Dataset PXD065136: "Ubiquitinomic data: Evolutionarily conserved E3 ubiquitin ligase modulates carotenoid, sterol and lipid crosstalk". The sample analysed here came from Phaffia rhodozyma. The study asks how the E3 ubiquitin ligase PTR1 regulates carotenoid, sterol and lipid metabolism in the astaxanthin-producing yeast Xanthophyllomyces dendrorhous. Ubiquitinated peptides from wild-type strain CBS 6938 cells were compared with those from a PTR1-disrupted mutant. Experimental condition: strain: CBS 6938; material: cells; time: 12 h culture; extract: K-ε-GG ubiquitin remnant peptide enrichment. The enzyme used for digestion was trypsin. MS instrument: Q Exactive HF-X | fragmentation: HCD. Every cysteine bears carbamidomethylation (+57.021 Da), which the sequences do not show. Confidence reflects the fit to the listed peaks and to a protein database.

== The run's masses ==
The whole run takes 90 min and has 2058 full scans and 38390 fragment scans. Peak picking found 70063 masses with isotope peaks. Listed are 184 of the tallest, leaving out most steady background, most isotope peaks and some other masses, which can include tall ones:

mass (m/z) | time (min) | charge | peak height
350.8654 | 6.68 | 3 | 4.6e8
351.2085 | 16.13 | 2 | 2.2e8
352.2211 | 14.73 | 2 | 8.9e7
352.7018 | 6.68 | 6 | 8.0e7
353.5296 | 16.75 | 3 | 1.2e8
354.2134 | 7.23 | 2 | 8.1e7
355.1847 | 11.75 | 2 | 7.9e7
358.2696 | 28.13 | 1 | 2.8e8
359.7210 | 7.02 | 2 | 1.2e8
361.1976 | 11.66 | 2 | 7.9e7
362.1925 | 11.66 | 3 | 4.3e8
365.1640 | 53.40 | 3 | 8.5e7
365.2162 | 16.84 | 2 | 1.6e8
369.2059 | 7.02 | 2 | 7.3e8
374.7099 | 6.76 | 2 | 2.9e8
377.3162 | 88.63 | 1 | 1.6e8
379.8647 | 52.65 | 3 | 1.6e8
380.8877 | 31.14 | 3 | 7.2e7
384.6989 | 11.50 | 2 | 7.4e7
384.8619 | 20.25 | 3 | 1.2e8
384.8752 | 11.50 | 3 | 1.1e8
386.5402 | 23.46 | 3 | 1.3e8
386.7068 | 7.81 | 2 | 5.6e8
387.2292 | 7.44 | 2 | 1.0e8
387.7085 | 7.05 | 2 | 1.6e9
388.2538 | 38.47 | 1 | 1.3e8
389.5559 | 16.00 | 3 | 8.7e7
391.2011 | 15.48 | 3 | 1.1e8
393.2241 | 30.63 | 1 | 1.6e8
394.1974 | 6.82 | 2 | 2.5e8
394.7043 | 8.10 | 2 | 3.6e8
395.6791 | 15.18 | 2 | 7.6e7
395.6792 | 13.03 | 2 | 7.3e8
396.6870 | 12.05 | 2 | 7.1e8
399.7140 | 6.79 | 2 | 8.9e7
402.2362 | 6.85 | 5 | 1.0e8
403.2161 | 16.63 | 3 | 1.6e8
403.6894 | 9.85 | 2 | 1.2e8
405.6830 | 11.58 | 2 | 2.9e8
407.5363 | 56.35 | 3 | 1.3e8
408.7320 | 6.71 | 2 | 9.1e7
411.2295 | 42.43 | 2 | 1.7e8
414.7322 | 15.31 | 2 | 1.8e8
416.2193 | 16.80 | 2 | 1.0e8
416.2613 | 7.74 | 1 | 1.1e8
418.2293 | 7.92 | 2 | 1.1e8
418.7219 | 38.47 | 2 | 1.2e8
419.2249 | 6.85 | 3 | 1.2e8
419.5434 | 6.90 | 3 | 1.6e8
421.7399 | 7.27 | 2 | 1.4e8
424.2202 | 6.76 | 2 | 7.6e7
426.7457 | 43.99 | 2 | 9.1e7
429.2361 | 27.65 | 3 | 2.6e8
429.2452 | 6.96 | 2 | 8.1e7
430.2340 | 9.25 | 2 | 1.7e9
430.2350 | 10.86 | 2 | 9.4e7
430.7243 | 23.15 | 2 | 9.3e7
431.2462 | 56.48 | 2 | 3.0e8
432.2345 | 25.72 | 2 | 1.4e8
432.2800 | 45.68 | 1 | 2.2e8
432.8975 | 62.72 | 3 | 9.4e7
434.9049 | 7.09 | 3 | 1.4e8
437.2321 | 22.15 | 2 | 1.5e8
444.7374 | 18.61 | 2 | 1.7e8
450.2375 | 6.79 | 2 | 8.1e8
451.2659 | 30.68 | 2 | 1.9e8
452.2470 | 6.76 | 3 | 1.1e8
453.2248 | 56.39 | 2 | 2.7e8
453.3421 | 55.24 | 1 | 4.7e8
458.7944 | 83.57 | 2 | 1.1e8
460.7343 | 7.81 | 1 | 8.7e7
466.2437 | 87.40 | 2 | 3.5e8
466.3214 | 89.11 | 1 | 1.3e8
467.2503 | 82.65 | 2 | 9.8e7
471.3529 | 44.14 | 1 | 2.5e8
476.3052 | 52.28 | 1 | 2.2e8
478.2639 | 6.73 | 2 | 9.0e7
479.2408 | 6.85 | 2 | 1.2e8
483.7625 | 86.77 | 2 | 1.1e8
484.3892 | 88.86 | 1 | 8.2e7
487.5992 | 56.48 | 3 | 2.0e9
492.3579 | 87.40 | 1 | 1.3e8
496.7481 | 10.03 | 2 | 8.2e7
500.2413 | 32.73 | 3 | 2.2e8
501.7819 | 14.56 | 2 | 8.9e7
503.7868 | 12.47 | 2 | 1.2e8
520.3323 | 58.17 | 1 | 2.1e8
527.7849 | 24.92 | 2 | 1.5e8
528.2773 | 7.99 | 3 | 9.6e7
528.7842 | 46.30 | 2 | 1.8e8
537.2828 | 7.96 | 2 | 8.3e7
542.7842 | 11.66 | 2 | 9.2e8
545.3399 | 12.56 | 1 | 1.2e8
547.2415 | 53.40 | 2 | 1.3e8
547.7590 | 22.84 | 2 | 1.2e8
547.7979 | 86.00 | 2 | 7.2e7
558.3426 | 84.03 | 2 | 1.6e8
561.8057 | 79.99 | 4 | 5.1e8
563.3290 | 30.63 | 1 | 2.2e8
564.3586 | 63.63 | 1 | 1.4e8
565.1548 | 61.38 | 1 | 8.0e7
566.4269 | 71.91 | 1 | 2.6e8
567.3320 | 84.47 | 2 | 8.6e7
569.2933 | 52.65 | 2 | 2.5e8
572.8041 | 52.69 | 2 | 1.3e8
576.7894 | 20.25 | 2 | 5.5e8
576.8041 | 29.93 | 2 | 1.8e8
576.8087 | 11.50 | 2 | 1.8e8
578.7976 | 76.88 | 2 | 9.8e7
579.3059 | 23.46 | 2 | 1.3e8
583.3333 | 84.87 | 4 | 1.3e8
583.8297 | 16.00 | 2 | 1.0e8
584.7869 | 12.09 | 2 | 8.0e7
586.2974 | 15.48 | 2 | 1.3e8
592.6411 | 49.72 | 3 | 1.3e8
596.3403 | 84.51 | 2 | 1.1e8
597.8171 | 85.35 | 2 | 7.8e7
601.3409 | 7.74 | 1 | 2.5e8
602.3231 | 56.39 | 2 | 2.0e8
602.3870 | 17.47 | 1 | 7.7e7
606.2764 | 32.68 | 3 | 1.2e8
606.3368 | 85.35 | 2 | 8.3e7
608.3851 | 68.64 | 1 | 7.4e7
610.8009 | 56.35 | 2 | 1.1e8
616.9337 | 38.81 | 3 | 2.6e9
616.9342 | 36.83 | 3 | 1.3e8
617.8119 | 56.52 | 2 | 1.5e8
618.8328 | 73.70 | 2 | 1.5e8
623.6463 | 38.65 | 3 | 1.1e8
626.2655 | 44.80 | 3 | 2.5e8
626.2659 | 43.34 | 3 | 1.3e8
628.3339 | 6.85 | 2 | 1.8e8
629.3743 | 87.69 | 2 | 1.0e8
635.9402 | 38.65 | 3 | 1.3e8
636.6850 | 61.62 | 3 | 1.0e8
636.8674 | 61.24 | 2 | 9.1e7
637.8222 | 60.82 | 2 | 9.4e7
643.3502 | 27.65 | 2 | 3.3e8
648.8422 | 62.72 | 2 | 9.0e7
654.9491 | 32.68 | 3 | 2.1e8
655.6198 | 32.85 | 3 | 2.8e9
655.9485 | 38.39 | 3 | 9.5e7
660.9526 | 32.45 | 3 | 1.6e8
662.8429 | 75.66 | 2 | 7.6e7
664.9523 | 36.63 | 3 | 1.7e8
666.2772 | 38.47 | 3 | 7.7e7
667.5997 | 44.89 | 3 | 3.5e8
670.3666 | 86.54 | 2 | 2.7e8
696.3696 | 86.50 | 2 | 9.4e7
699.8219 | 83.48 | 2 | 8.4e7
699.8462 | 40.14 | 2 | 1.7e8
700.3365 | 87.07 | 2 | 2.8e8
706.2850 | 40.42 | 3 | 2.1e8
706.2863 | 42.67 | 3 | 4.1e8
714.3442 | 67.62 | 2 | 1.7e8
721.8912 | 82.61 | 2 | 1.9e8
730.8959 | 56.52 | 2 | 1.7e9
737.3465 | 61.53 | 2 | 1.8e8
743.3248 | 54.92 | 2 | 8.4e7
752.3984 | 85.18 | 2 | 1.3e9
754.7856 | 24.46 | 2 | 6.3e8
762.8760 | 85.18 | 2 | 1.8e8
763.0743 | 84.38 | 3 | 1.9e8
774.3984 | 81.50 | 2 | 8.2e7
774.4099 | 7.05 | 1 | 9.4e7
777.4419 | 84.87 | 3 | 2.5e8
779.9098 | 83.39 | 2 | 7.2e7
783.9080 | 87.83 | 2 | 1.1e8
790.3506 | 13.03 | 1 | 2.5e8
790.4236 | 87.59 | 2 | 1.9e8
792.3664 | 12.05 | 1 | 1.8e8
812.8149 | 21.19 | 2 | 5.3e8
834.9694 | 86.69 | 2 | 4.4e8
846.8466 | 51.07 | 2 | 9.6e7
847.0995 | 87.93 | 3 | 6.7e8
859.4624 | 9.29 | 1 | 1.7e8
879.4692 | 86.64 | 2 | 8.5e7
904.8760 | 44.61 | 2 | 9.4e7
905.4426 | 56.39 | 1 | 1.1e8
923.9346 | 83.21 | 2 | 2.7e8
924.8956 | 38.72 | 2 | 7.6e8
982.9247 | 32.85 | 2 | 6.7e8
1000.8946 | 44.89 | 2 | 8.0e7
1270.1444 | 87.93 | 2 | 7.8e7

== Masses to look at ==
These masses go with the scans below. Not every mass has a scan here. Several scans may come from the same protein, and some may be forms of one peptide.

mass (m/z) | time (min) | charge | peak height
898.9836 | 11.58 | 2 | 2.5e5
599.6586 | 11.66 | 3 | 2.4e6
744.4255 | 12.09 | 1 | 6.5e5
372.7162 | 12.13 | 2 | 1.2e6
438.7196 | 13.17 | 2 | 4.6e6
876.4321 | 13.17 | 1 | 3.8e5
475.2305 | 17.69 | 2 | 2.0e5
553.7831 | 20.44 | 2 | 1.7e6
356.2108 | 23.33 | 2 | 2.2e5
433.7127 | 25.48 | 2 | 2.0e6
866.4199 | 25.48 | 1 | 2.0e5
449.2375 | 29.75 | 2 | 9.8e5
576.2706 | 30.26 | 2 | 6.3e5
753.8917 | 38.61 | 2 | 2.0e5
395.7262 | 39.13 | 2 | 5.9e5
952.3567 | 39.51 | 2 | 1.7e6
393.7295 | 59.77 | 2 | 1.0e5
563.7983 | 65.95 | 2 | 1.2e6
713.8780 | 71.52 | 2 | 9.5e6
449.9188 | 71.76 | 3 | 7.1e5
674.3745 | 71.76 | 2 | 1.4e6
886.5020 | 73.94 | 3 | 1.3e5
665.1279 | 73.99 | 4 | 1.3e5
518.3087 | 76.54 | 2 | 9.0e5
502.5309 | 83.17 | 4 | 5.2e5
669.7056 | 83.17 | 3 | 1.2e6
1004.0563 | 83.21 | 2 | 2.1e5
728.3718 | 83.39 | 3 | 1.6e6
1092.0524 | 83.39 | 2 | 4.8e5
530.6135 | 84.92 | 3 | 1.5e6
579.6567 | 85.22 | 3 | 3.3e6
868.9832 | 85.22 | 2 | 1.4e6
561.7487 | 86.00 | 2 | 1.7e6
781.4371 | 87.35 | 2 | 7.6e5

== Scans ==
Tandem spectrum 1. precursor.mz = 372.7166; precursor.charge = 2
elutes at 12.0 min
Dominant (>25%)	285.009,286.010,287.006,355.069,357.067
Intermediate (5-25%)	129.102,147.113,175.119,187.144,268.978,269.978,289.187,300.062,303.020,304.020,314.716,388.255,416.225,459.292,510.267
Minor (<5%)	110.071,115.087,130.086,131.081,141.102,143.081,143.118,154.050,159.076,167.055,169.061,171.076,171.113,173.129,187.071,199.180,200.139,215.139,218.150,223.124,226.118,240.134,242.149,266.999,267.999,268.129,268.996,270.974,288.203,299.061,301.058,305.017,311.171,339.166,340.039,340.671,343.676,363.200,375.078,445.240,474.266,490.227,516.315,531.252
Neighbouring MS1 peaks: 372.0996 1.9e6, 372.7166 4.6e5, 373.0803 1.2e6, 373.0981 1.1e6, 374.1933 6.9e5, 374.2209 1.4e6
Interpretation: EGVAVAAK (good)
Protein: 40s ribosomal protein s10 (A0A0F7SJT0, Phaffia rhodozyma)
Ion assignments:
m/z 147.113: y1
m/z 218.150: y2
m/z 289.187: y3
m/z 388.255: y4
m/z 459.292: y5
m/z 187.071: b2
m/z 129.102: y1-H2O
m/z 130.086: y1-NH3
m/z 200.139: y2-H2O
m/z 169.061: b2-H2O
m/z 268.129: b3-H2O
m/z 339.166: b4-H2O
m/z 159.076: a2

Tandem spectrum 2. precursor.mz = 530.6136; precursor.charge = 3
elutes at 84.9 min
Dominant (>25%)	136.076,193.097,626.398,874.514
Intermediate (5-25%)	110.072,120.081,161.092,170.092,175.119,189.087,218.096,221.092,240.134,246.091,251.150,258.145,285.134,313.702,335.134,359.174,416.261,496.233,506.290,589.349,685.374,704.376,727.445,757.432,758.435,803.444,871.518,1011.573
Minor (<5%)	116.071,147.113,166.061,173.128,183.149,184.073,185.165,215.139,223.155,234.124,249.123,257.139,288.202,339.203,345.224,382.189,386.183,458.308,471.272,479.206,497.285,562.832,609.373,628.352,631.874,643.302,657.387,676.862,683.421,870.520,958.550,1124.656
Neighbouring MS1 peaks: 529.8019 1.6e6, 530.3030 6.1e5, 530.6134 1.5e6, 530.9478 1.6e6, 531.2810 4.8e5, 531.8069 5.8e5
Interpretation: GYNMLHFTPLQLR (firm)
Protein: Glycogen debranching enzyme (A0A0F7SJN9, Phaffia rhodozyma)
Ion assignments:
m/z 175.119: y1
m/z 288.202: y2
m/z 416.261: y3
m/z 626.398: y5
m/z 313.702: y5(2+)
m/z 727.445: y6
m/z 874.514: y7
m/z 1011.573: y8
m/z 506.290: y8(2+)
m/z 1124.656: y9
m/z 562.832: y9(2+)
m/z 628.352: y10(2+)
m/z 685.374: y11(2+)
m/z 221.092: b2
m/z 335.134: b3
m/z 609.373: y5-NH3
m/z 497.285: y8-H2O(2+)
m/z 676.862: y11-NH3(2+)
m/z 643.302: b11-NH3(2+)
m/z 193.097: a2
m/z 218.096: internal-NM-CO
m/z 223.155: internal-LH-CO
m/z 246.091: internal-NM
m/z 249.123: internal-FT
m/z 251.150: internal-LH
m/z 257.139: internal-HF-CO
m/z 285.134: internal-HF
m/z 339.203: internal-PLQ
m/z 359.174: internal-NML
m/z 382.189: internal-MLH
m/z 386.183: internal-HFT
m/z 496.233: internal-NMLH
m/z 110.072: Imm-H
m/z 120.081: Imm-F
m/z 136.076: Imm-Y
Apparently also in the isolation window: GSLVDMLAVR [z=2] - b3 258.145, y3 345.224, y4 458.308, y5 589.349, y6 704.376, y7 803.444

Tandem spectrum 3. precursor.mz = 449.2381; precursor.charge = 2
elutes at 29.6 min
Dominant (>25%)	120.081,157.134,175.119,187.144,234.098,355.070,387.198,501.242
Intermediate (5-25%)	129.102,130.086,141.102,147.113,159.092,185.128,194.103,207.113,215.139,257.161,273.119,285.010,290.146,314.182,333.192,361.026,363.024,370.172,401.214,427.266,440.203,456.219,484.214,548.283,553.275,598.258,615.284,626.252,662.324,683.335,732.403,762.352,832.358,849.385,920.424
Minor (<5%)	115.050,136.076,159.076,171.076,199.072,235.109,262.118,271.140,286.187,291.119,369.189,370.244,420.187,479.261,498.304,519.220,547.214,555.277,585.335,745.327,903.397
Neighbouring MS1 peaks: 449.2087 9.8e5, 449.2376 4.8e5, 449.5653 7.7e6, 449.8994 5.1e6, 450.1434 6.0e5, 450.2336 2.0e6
Interpretation: unassigned

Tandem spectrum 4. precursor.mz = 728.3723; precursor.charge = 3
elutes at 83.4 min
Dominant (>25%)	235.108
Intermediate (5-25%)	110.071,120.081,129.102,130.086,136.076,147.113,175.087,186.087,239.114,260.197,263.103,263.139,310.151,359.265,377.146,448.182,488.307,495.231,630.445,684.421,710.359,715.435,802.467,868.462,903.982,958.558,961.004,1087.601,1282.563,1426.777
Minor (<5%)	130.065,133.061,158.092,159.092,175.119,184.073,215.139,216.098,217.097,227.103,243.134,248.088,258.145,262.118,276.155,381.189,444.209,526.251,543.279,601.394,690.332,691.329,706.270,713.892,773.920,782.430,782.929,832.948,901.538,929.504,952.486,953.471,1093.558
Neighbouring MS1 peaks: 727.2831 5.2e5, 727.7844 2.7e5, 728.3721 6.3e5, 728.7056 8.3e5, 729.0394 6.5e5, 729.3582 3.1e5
Interpretation: DFNAATHPEIEGVSNLEVIK (firm)
Protein: 40s ribosomal protein s10 (A0A0F7SJT0, Phaffia rhodozyma)
Ion assignments:
m/z 147.113: y1
m/z 260.197: y2
m/z 359.265: y3
m/z 488.307: y4
m/z 601.394: y5
m/z 715.435: y6
m/z 802.467: y7
m/z 901.538: y8
m/z 958.558: y9
m/z 1087.601: y10
m/z 1426.777: y13
m/z 713.892: y13(2+)
m/z 782.430: y14(2+)
m/z 832.948: y15(2+)
m/z 868.462: y16(2+)
m/z 903.982: y17(2+)
m/z 961.004: y18(2+)
m/z 263.103: b2
m/z 377.146: b3
m/z 448.182: b4
m/z 1282.563: b12
m/z 691.329: b13(2+)
m/z 129.102: y1-H2O
m/z 130.086: y1-NH3
m/z 952.486: y18-NH3(2+)
m/z 235.108: a2
m/z 158.092: internal-NA-CO
m/z 186.087: internal-NA
m/z 215.139: internal-EI-CO
m/z 227.103: internal-PE
m/z 239.114: internal-TH
m/z 243.134: internal-EI
m/z 262.118: internal-FN
m/z 310.151: internal-ATH
m/z 381.189: internal-AATH
m/z 444.209: internal-SNLE
m/z 526.251: internal-PEIEG
m/z 110.071: Imm-H
m/z 120.081: Imm-F
m/z 782.929: y14(2+) iso1

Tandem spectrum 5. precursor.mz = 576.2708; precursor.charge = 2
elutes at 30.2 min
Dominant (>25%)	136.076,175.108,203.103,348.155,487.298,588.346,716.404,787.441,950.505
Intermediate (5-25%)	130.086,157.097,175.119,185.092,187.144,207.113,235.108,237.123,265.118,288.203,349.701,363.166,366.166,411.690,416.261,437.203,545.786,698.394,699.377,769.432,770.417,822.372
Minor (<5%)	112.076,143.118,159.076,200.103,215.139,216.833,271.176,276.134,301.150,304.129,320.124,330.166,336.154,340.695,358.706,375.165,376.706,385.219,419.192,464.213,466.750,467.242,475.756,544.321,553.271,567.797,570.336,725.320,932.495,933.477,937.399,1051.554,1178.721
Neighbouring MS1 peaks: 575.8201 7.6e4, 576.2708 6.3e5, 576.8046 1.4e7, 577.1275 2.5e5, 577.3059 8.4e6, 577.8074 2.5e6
Interpretation: TLDPGDSQYR (firm)
Protein: Glycogen debranching enzyme (A0A0F7SJN9, Phaffia rhodozyma)
Ion assignments:
m/z 175.119: y1
m/z 553.271: y4
m/z 725.320: y6
m/z 363.166: y6(2+)
m/z 822.372: y7
m/z 411.690: y7(2+)
m/z 937.399: y8
m/z 215.139: b2
m/z 330.166: b3
m/z 187.144: a2
m/z 136.076: Imm-Y
Apparently also in the isolation window: TTYAQTAQIR [z=2] - b2 203.103, y2 288.203, b3 366.166, y3 416.261, b4 437.203, y4 487.298, y5 588.346, y6 716.404, y7 787.441, y8 950.505, y9 1051.554

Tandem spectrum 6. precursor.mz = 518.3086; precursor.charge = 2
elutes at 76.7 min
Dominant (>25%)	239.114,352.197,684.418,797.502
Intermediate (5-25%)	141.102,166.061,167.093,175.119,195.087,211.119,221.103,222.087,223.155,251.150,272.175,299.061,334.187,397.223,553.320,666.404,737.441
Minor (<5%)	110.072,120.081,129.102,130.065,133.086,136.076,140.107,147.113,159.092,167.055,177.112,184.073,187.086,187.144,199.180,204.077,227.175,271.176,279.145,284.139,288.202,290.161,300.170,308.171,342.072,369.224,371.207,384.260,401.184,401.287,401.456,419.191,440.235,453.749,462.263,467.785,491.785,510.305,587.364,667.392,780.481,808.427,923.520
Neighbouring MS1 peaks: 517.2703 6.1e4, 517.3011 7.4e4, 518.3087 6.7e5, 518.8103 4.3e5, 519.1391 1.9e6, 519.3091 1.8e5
Interpretation: THLPWLIR (firm)
Protein: Glycoside hydrolase family 15 protein (A0A0F7SX13, Phaffia rhodozyma)
Ion assignments:
m/z 175.119: y1
m/z 288.202: y2
m/z 401.287: y3
m/z 587.364: y4
m/z 684.418: y5
m/z 797.502: y6
m/z 467.785: y7(2+)
m/z 239.114: b2
m/z 352.197: b3
m/z 271.176: y2-NH3
m/z 384.260: y3-NH3
m/z 667.392: y5-NH3
m/z 780.481: y6-NH3
m/z 221.103: b2-H2O
m/z 334.187: b3-H2O
m/z 211.119: a2
m/z 199.180: internal-LI-CO
m/z 223.155: internal-HL-CO
m/z 227.175: internal-LI
m/z 251.150: internal-HL
m/z 272.175: internal-WL-CO
m/z 284.139: internal-PW
m/z 300.170: internal-WL
m/z 397.223: internal-LPW
m/z 510.305: internal-LPWL
m/z 110.072: Imm-H
m/z 159.092: Imm-W

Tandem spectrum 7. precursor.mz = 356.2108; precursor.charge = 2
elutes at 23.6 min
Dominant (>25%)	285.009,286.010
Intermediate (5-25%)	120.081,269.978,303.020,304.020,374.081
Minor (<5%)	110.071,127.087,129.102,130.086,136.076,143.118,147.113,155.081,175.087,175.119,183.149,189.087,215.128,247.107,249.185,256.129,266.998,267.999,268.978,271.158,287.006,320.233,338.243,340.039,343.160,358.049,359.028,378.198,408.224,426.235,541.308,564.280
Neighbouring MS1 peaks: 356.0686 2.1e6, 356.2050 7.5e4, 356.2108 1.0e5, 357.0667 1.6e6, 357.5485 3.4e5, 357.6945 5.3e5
Interpretation: GLPATPR (good)
Protein: Glycogen debranching enzyme (A0A0F7SJN9, Phaffia rhodozyma)
Ion assignments:
m/z 175.119: y1
m/z 541.308: y5
m/z 271.158: y5(2+)
m/z 143.118: a2

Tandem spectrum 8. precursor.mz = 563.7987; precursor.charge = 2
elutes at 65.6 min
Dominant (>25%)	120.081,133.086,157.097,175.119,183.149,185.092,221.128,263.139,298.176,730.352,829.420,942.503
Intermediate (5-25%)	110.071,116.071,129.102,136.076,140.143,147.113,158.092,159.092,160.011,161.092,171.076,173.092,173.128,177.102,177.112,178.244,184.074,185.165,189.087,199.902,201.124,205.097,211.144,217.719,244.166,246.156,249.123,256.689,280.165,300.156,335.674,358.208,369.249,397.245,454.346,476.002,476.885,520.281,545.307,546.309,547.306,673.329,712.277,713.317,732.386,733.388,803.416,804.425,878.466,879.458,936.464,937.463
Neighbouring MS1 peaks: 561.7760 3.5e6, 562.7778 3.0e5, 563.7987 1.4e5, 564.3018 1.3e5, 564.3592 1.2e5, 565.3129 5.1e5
Interpretation: SPIVGSYFTR (firm)
Protein: Glycogen debranching enzyme (A0A0F7SJN9, Phaffia rhodozyma)
Ion assignments:
m/z 175.119: y1
m/z 673.329: y5
m/z 730.352: y6
m/z 829.420: y7
m/z 942.503: y8
m/z 520.281: y9(2+)
m/z 185.092: b2
m/z 298.176: b3
m/z 397.245: b4
m/z 158.092: y1-NH3
m/z 280.165: b3-H2O
m/z 157.097: a2
m/z 369.249: a4
m/z 183.149: internal-PI-CO
m/z 211.144: internal-PI
m/z 221.128: internal-FT-CO
m/z 249.123: internal-FT
m/z 120.081: Imm-F
m/z 136.076: Imm-Y

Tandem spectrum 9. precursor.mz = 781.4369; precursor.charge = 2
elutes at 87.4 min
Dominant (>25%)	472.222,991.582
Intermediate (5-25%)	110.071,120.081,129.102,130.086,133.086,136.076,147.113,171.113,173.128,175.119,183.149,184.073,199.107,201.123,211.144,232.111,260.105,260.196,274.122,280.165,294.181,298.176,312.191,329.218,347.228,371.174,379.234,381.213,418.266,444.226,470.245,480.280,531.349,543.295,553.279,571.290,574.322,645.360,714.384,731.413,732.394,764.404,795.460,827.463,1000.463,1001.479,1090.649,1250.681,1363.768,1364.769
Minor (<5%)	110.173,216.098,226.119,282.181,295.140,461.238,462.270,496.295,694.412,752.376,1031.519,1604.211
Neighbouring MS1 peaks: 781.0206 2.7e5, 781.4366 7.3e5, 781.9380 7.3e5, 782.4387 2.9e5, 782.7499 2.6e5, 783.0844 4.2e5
Interpretation: TPLCVPVTYLASLK (firm)
Protein: Predicted metal-dependent hydrolase (Beta-lactamase superfamily) (A0A0F7STE7, Phaffia rhodozyma)
Ion assignments:
m/z 147.113: y1
m/z 260.196: y2
m/z 347.228: y3
m/z 418.266: y4
m/z 531.349: y5
m/z 694.412: y6
m/z 795.460: y7
m/z 991.582: y9
m/z 496.295: y9(2+)
m/z 1090.649: y10
m/z 1250.681: y11
m/z 1363.768: y12
m/z 199.107: b2
m/z 312.191: b3
m/z 472.222: b4
m/z 571.290: b5
m/z 1031.519: b9
m/z 129.102: y1-H2O
m/z 130.086: y1-NH3
m/z 329.218: y3-H2O
m/z 294.181: b3-H2O
m/z 553.279: b5-H2O
m/z 171.113: a2
m/z 444.226: a4
m/z 543.295: a5
m/z 173.128: internal-VT-CO
m/z 183.149: internal-PL-CO
m/z 201.123: internal-VT
m/z 211.144: internal-PL
m/z 232.111: internal-CV-CO
m/z 260.105: internal-CV
m/z 274.122: internal-LC
m/z 280.165: internal-PVT-H2O
m/z 298.176: internal-PVT
m/z 371.174: internal-PLC
m/z 461.238: internal-PVTY
m/z 470.245: internal-PLCV
m/z 574.322: internal-PVTYL
m/z 645.360: internal-PVTYLA
m/z 136.076: Imm-Y
m/z 1364.769: y12 iso1

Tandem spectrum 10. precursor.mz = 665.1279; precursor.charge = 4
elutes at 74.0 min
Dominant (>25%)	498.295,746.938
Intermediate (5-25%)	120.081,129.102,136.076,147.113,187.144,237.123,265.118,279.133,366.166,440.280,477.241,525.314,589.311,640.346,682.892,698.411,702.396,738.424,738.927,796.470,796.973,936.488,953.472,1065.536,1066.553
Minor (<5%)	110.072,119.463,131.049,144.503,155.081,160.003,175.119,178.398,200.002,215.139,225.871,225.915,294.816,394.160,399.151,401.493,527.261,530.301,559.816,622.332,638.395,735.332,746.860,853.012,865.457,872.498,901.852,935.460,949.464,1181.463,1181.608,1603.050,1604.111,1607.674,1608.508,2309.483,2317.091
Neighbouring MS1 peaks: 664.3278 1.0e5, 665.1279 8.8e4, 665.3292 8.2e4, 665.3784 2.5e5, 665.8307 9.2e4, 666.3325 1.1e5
Interpretation: EFLHLPSEIVPNTLK[GG]RPTRPAK (good)
Protein: 40s ribosomal protein s10 (A0A0F7SJT0, Phaffia rhodozyma)
Ion assignments:
m/z 147.113: y1
m/z 698.411: y11(2+)
m/z 746.938: y12(2+)
m/z 498.295: y12(3+)
m/z 796.470: y13(2+)
m/z 853.012: y14(2+)
m/z 527.261: b4
m/z 640.346: b5
m/z 953.472: b8
m/z 477.241: b8(2+)
m/z 1066.553: b9
m/z 129.102: y1-H2O
m/z 738.424: y12-NH3(2+)
m/z 622.332: b5-H2O
m/z 935.460: b8-H2O
m/z 187.144: internal-TL-CO
m/z 215.139: internal-TL
m/z 110.072: Imm-H
m/z 120.081: Imm-F
m/z 738.927: y12-NH3(2+) iso1
m/z 796.973: y13(2+) iso1
Apparently also in the isolation window: TYEAYLGPLM[Oxidation]R [z=2] - y1 175.119, b2 265.118, b3 394.160, y5 589.311, y6 702.396, y7 865.457, y9 1065.536

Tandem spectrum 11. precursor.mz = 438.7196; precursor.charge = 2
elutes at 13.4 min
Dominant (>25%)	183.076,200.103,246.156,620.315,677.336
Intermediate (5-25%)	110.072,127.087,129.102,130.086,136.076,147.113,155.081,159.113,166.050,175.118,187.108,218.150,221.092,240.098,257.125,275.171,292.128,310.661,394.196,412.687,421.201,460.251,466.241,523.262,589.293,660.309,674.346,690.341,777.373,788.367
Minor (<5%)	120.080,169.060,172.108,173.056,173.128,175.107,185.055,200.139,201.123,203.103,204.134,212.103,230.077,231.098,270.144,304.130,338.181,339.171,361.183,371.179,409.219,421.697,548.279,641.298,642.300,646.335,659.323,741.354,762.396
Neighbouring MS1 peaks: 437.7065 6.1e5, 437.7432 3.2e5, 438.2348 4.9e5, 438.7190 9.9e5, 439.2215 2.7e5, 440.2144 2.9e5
Interpretation: AQGPGGAYR (firm)
Protein: 40s ribosomal protein s10 (A0A0F7SJT0, Phaffia rhodozyma)
Ion assignments:
m/z 175.118: y1
m/z 338.181: y2
m/z 409.219: y3
m/z 466.241: y4
m/z 523.262: y5
m/z 620.315: y6
m/z 310.661: y6(2+)
m/z 677.336: y7
m/z 339.171: y7(2+)
m/z 200.103: b2
m/z 257.125: b3
m/z 660.309: y7-NH3
m/z 788.367: y8-NH3
m/z 183.076: b2-NH3
m/z 240.098: b3-NH3
m/z 172.108: a2
m/z 127.087: internal-GP-CO
m/z 155.081: internal-GP
m/z 212.103: internal-GPG
m/z 292.128: internal-GAY
m/z 136.076: Imm-Y

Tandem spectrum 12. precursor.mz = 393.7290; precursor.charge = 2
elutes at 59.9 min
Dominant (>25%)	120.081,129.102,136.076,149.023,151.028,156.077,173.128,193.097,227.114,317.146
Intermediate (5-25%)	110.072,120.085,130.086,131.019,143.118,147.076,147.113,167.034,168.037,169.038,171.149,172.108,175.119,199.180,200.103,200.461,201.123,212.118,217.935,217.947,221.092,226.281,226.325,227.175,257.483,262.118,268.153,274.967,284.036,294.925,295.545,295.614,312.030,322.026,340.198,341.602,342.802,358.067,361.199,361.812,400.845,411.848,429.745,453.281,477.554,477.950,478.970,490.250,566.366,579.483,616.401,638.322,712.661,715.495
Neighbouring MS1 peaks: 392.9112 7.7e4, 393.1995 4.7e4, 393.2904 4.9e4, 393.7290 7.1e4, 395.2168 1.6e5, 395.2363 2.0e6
Interpretation: GYLLIAH (firm)
Protein: Glycogen debranching enzyme (A0A0F7SJN9, Phaffia rhodozyma)
Ion assignments:
m/z 156.077: y1
m/z 227.114: y2
m/z 340.198: y3
m/z 453.281: y4
m/z 566.366: y5
m/z 221.092: b2
m/z 193.097: a2
m/z 110.072: Imm-H
m/z 136.076: Imm-Y

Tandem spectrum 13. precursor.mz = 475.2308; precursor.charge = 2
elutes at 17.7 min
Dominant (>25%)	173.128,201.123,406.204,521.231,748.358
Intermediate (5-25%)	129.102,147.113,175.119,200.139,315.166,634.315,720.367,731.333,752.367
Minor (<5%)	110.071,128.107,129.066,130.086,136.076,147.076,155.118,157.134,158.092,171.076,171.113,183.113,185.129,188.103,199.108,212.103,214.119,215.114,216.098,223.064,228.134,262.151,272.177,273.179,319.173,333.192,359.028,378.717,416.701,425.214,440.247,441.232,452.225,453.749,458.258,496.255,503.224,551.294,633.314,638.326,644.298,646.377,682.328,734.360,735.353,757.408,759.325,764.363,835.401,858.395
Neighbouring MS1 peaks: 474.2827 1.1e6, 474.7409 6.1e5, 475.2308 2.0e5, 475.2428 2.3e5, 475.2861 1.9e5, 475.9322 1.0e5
Interpretation: NTTHYWK (good)
Protein: Glycoside hydrolase family 15 protein (A0A0F7SX13, Phaffia rhodozyma)
Ion assignments:
m/z 147.113: y1
m/z 333.192: y2
m/z 496.255: y3
m/z 633.314: y4
m/z 734.360: y5
m/z 835.401: y6
m/z 216.098: b2
m/z 129.102: y1-H2O
m/z 130.086: y1-NH3
m/z 188.103: a2
m/z 110.071: Imm-H
m/z 136.076: Imm-Y

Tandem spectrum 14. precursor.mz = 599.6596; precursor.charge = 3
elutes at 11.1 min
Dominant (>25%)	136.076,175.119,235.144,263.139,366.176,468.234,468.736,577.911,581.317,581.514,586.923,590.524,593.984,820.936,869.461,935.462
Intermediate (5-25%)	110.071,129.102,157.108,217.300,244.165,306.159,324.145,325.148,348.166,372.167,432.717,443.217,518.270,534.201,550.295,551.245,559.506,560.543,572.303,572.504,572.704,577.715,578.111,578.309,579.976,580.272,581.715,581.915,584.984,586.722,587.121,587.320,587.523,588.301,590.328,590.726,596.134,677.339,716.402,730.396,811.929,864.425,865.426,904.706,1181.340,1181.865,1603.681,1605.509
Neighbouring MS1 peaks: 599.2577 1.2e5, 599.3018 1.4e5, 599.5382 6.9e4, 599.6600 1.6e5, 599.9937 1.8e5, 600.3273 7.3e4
Interpretation: RPTRPAK[GG]AQGPGGAYR (good)
Protein: 40s ribosomal protein s10 (A0A0F7SJT0, Phaffia rhodozyma)
Ion assignments:
m/z 175.119: y1
m/z 677.339: y7
m/z 820.936: y15(2+)
m/z 730.396: b14(2+)
m/z 811.929: b15(2+)
m/z 157.108: y1-H2O
m/z 593.984: precursor-NH3(3+)
m/z 136.076: Imm-Y

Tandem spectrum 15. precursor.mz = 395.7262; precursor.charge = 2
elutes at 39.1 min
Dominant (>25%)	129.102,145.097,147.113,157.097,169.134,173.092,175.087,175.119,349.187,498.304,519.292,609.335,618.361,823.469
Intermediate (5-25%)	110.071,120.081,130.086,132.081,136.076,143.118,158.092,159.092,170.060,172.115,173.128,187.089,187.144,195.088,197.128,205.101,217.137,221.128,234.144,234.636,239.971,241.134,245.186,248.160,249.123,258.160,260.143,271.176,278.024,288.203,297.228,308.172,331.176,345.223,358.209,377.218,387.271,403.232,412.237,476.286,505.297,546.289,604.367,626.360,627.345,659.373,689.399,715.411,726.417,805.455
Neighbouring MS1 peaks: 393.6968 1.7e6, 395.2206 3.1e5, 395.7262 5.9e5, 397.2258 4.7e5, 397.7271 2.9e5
Interpretation: WVASLSK (fair)
Protein: Glycogen debranching enzyme (A0A0F7SJN9, Phaffia rhodozyma), if the peptide is right
Ion assignments:
m/z 147.113: y1
m/z 234.144: y2
m/z 505.297: y5
m/z 604.367: y6
m/z 129.102: y1-H2O
m/z 130.086: y1-NH3
m/z 258.160: a2
m/z 159.092: Imm-W

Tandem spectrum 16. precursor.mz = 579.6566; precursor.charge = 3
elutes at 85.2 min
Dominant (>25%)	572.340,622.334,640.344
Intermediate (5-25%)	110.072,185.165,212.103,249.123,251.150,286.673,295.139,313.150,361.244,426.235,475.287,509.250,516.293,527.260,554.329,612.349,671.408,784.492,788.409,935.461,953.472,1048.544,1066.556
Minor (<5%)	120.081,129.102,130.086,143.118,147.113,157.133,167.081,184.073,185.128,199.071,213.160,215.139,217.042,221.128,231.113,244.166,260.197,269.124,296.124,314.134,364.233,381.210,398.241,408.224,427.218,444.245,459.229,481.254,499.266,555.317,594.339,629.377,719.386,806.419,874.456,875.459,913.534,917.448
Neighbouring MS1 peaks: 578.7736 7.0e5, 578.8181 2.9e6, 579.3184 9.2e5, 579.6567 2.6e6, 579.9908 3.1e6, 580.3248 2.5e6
Relative to scan 10, this peptide measures about 920.53 Da lighter. Recurring here: that scan's b4, b5, b8, b9 and y1. Moved by the same mass, divided by the ion's charge: scan 10's y12(2+) to 286.673 (y5(2+) here).
Interpretation: EFLHLPSEIVPNTLK (firm)
Protein: 40s ribosomal protein s10 (A0A0F7SJT0, Phaffia rhodozyma)
Ion assignments:
m/z 147.113: y1
m/z 260.197: y2
m/z 361.244: y3
m/z 475.287: y4
m/z 572.340: y5
m/z 286.673: y5(2+)
m/z 671.408: y6
m/z 784.492: y7
m/z 913.534: y8
m/z 527.260: b4
m/z 640.344: b5
m/z 953.472: b8
m/z 1066.556: b9
m/z 129.102: y1-H2O
m/z 130.086: y1-NH3
m/z 554.329: y5-H2O
m/z 555.317: y5-NH3
m/z 509.250: b4-H2O
m/z 622.334: b5-H2O
m/z 719.386: b6-H2O
m/z 806.419: b7-H2O
m/z 935.461: b8-H2O
m/z 1048.544: b9-H2O
m/z 249.123: a2
m/z 499.266: a4
m/z 612.349: a5
m/z 185.165: internal-IV-CO
m/z 212.103: internal-PN
m/z 213.160: internal-IV
m/z 215.139: internal-TL
m/z 251.150: internal-LH
m/z 295.139: internal-PNT-H2O
m/z 296.124: internal-PSE-H2O
m/z 313.150: internal-PNT
m/z 314.134: internal-PSE
m/z 364.233: internal-LHL
m/z 426.235: internal-PNTL
m/z 427.218: internal-LPSE
m/z 110.072: Imm-H
m/z 120.081: Imm-F
Apparently also in the isolation window: LAVNMIPFPR [z=2] - b2 185.128, b4 398.241, y4 516.293, y5 629.377, y7 874.456

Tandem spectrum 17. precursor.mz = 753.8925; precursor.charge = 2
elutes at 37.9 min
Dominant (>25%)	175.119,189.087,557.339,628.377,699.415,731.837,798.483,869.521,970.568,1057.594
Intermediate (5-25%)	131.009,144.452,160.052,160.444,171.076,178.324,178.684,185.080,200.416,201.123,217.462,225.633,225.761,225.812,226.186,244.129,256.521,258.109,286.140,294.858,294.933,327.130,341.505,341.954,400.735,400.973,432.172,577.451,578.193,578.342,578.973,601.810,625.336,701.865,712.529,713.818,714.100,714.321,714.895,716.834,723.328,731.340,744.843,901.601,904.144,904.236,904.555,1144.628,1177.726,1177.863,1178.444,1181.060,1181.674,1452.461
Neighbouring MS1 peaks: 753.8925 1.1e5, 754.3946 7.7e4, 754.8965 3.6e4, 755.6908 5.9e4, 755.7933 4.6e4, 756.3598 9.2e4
Interpretation: STSSSSTAVAAPLATR (firm)
Protein: Uncharacterized conserved protein (A0A0F7STY8, Phaffia rhodozyma)
Ion assignments:
m/z 175.119: y1
m/z 557.339: y5
m/z 628.377: y6
m/z 699.415: y7
m/z 798.483: y8
m/z 869.521: y9
m/z 970.568: y10
m/z 1057.594: y11
m/z 1144.628: y12
m/z 189.087: b2
m/z 701.865: y15-NH3(2+)
m/z 171.076: b2-H2O
m/z 258.109: b3-H2O
m/z 432.172: b5-H2O

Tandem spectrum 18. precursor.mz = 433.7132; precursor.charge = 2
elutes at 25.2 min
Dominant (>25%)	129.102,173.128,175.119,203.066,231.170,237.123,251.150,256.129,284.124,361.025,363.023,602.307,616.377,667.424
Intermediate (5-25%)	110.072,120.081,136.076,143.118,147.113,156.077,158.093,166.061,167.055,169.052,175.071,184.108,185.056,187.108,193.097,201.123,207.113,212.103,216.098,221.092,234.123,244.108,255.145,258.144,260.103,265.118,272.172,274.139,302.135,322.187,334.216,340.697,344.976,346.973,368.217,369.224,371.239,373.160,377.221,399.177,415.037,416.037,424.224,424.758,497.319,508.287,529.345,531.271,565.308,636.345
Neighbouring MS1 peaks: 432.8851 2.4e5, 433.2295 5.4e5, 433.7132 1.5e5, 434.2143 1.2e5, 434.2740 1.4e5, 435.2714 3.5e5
Interpretation: TYACVPR (firm)
Protein: Citrate synthase (A0A0F7SS85, Phaffia rhodozyma)
Ion assignments:
m/z 175.119: y1
m/z 272.172: y2
m/z 371.239: y3
m/z 531.271: y4
m/z 602.307: y5
m/z 265.118: b2
m/z 158.093: y1-NH3
m/z 255.145: y2-NH3
m/z 237.123: a2
m/z 136.076: Imm-Y
Apparently also in the isolation window: SIGIKPPR [z=2] - b2 201.123, b3 258.144, y3 369.224, y4 497.319, y6 667.424

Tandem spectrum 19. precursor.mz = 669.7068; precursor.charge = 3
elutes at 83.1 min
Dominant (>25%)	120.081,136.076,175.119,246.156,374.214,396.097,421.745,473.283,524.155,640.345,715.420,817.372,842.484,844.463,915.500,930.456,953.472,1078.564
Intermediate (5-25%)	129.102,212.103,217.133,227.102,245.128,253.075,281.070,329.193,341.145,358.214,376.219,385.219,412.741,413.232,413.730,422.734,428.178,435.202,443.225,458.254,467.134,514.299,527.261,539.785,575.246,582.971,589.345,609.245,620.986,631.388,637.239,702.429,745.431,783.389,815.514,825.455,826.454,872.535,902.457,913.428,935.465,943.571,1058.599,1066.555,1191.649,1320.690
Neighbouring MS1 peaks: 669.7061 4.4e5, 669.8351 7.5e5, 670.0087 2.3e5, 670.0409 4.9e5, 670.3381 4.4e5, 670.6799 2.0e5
Relative to scan 10, the neutral mass is about 650.38 Da lighter. Recurring here: scan 10's b4, b5, b8 and b9. Moved by the same mass, divided by the ion's charge: scan 10's y12(2+) to 421.745 (y6(2+) here).
Interpretation: EFLHLPSEIVPNTLK[GG]R (firm)
Protein: 40s ribosomal protein s10 (A0A0F7SJT0, Phaffia rhodozyma)
Ion assignments:
m/z 175.119: y1
m/z 631.388: y4
m/z 745.431: y5
m/z 842.484: y6
m/z 421.745: y6(2+)
m/z 527.261: b4
m/z 640.345: b5
m/z 953.472: b8
m/z 1066.555: b9
m/z 825.455: y6-NH3
m/z 412.741: y6-H2O(2+)
m/z 413.232: y6-NH3(2+)
m/z 935.465: b8-H2O
m/z 120.081: Imm-F

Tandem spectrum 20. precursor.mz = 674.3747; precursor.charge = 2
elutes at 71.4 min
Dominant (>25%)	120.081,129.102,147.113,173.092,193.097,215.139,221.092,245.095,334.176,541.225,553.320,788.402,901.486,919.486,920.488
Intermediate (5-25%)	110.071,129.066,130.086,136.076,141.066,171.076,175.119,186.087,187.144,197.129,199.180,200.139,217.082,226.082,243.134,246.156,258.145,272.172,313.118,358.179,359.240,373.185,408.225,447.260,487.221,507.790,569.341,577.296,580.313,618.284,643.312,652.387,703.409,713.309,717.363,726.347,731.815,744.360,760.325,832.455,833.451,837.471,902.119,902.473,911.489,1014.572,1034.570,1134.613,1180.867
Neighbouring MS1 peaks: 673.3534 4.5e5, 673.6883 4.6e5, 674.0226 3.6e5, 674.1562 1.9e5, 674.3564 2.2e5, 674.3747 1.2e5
Against scan 12, the neutral mass is about 561.29 Da heavier. Recurring here: scan 12's b2. Moved by the same mass: that scan's y1 to 717.363 (y6 here), y2 to 788.402 (y7 here), y3 to 901.486 (y8 here), y4 to 1014.572 (y9 here).
Interpretation: GYLLIAHTAFNK (firm)
Protein: Glycogen debranching enzyme (A0A0F7SJN9, Phaffia rhodozyma)
Ion assignments:
m/z 147.113: y1
m/z 408.225: y3
m/z 580.313: y5
m/z 717.363: y6
m/z 788.402: y7
m/z 901.486: y8
m/z 1014.572: y9
m/z 507.790: y9(2+)
m/z 221.092: b2
m/z 334.176: b3
m/z 447.260: b4
m/z 129.102: y1-H2O
m/z 130.086: y1-NH3
m/z 193.097: a2
m/z 110.071: Imm-H
m/z 120.081: Imm-F
m/z 136.076: Imm-Y

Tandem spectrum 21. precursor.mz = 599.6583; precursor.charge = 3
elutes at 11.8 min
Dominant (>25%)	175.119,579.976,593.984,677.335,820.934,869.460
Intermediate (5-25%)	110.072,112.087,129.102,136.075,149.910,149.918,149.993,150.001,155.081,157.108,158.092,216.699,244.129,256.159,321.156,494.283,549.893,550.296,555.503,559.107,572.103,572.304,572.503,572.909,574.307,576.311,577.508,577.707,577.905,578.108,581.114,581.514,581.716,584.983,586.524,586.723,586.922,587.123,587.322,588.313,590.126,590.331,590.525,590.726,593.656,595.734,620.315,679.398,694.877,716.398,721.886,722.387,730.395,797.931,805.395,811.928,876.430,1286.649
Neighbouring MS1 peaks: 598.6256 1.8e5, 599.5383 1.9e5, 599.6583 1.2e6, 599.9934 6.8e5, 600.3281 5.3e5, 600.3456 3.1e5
The same precursor as scan 14. Shared peaks include that scan's b14(2+), b15(2+), y1, y7 and y15(2+).
Interpretation: RPTRPAK[GG]AQGPGGAYR (firm)
Protein: 40s ribosomal protein s10 (A0A0F7SJT0, Phaffia rhodozyma)
Ion assignments:
m/z 175.119: y1
m/z 620.315: y6
m/z 677.335: y7
m/z 805.395: y8
m/z 876.430: y9
m/z 1286.649: y12
m/z 721.886: y13(2+)
m/z 820.934: y15(2+)
m/z 256.159: b4(2+)
m/z 679.398: b6
m/z 694.877: b13(2+)
m/z 730.395: b14(2+)
m/z 811.928: b15(2+)
m/z 157.108: y1-H2O
m/z 158.092: y1-NH3
m/z 321.156: y2-NH3
m/z 494.283: b4-NH3
m/z 593.656: precursor-H2O(3+)
m/z 593.984: precursor-NH3(3+)
m/z 155.081: internal-GP
m/z 112.087: Imm-R-NH3
m/z 136.075: Imm-Y
m/z 722.387: y13(2+) iso1

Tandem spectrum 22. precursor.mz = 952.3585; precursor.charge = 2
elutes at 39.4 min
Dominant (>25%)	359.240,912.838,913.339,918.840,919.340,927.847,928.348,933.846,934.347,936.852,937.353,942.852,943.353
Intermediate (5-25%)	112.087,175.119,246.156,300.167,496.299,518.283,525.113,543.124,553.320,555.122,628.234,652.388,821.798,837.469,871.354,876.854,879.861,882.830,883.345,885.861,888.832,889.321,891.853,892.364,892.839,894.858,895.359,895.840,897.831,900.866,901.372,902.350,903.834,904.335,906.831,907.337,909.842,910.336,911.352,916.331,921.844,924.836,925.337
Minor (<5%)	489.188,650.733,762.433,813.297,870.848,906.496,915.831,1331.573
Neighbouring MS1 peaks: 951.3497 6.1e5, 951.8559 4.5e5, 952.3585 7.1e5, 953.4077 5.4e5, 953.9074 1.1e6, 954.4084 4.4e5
Interpretation: unknown

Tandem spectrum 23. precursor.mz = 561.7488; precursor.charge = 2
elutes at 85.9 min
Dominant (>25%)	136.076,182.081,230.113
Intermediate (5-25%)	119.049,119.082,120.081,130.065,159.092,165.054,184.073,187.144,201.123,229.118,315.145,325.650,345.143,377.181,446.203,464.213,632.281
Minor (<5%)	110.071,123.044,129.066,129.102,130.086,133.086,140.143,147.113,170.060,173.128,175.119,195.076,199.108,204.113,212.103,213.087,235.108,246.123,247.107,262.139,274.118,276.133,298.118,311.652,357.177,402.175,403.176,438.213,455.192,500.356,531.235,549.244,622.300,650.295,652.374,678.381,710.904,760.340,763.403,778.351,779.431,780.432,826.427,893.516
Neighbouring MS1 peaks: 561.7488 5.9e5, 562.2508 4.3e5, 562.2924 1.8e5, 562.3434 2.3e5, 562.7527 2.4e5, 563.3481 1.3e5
Interpretation: TQFSWQYY (firm)
Protein: 40s ribosomal protein s10 (A0A0F7SJT0, Phaffia rhodozyma)
Ion assignments:
m/z 182.081: y1
m/z 345.143: y2
m/z 230.113: b2
m/z 377.181: b3
m/z 464.213: b4
m/z 650.295: b5
m/z 778.351: b6
m/z 455.192: y3-H2O
m/z 212.103: b2-H2O
m/z 213.087: b2-NH3
m/z 446.203: b4-H2O
m/z 632.281: b5-H2O
m/z 760.340: b6-H2O
m/z 622.300: a5
m/z 235.108: internal-FS
m/z 246.123: internal-SW-CO
m/z 274.118: internal-SW
m/z 276.133: internal-QF
m/z 315.145: internal-WQ
m/z 402.175: internal-SWQ
m/z 549.244: internal-QFSW
m/z 120.081: Imm-F
m/z 136.076: Imm-Y
m/z 159.092: Imm-W

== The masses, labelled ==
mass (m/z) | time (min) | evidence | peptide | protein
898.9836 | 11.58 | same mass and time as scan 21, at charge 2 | RPTRPAK[GG]AQGPGGAYR | 40s ribosomal protein s10 (A0A0F7SJT0)
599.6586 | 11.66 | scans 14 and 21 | RPTRPAK[GG]AQGPGGAYR | 40s ribosomal protein s10 (A0A0F7SJT0)
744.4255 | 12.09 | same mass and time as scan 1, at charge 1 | EGVAVAAK | 40s ribosomal protein s10 (A0A0F7SJT0)
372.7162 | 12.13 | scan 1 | EGVAVAAK | 40s ribosomal protein s10 (A0A0F7SJT0)
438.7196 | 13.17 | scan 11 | AQGPGGAYR | 40s ribosomal protein s10 (A0A0F7SJT0)
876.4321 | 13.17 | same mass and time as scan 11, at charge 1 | AQGPGGAYR | 40s ribosomal protein s10 (A0A0F7SJT0)
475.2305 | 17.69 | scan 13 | NTTHYWK | Glycoside hydrolase family 15 protein (A0A0F7SX13)
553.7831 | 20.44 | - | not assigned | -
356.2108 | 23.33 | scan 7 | GLPATPR | Glycogen debranching enzyme (A0A0F7SJN9)
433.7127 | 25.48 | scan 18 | TYACVPR | Citrate synthase (A0A0F7SS85)
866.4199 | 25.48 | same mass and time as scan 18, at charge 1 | TYACVPR | Citrate synthase (A0A0F7SS85)
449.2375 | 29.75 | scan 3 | not assigned | -
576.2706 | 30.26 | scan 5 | TLDPGDSQYR | Glycogen debranching enzyme (A0A0F7SJN9)
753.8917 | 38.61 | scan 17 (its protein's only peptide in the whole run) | STSSSSTAVAAPLATR | Uncharacterized conserved protein (A0A0F7STY8) (rests on one peptide)
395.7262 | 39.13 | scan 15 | WVASLSK (uncertain) | Glycogen debranching enzyme (A0A0F7SJN9), if the peptide is right
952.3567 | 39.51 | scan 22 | not assigned | -
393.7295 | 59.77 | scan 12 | GYLLIAH | Glycogen debranching enzyme (A0A0F7SJN9)
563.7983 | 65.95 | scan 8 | SPIVGSYFTR | Glycogen debranching enzyme (A0A0F7SJN9)
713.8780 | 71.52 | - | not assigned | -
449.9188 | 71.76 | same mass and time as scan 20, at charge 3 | GYLLIAHTAFNK | Glycogen debranching enzyme (A0A0F7SJN9)
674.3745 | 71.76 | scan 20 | GYLLIAHTAFNK | Glycogen debranching enzyme (A0A0F7SJN9)
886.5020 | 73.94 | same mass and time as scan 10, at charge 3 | EFLHLPSEIVPNTLK[GG]RPTRPAK | 40s ribosomal protein s10 (A0A0F7SJT0)
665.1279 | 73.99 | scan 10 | EFLHLPSEIVPNTLK[GG]RPTRPAK | 40s ribosomal protein s10 (A0A0F7SJT0)
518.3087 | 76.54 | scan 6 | THLPWLIR | Glycoside hydrolase family 15 protein (A0A0F7SX13)
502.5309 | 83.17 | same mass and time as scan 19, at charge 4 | EFLHLPSEIVPNTLK[GG]R | 40s ribosomal protein s10 (A0A0F7SJT0)
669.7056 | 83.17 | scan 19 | EFLHLPSEIVPNTLK[GG]R | 40s ribosomal protein s10 (A0A0F7SJT0)
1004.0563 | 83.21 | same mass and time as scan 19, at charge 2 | EFLHLPSEIVPNTLK[GG]R | 40s ribosomal protein s10 (A0A0F7SJT0)
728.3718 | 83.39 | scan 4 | DFNAATHPEIEGVSNLEVIK | 40s ribosomal protein s10 (A0A0F7SJT0)
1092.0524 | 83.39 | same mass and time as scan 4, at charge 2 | DFNAATHPEIEGVSNLEVIK | 40s ribosomal protein s10 (A0A0F7SJT0)
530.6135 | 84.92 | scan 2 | GYNMLHFTPLQLR | Glycogen debranching enzyme (A0A0F7SJN9)
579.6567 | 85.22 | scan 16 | EFLHLPSEIVPNTLK | 40s ribosomal protein s10 (A0A0F7SJT0)
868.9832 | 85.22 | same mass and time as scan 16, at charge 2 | EFLHLPSEIVPNTLK | 40s ribosomal protein s10 (A0A0F7SJT0)
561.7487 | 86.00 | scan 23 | TQFSWQYY | 40s ribosomal protein s10 (A0A0F7SJT0)
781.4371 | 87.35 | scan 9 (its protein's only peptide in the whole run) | TPLCVPVTYLASLK | Predicted metal-dependent hydrolase (Beta-lactamase superfamily) (A0A0F7STE7) (rests on one peptide)

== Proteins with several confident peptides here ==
- Scans 1, 4, 10, 11, 14, 16, 19, 21 and 23: 8 peptides of 40s ribosomal protein s10 (A0A0F7SJT0, Phaffia rhodozyma). These scans cover residues 119-146, 159-166 and 180-210 of its 241 residues.
- Scans 2, 5, 7, 8, 12 and 20: 6 peptides of Glycogen debranching enzyme (A0A0F7SJN9, Phaffia rhodozyma). These scans cover residues 298-310, 576-585, 898-909, 1383-1389 and 1530-1539 of its 1653 residues. Scan 15 may belong here too.
- Scans 6 and 13: 2 peptides of Glycoside hydrolase family 15 protein (A0A0F7SX13, Phaffia rhodozyma). These scans cover residues 117-124 and 314-320 of its 706 residues.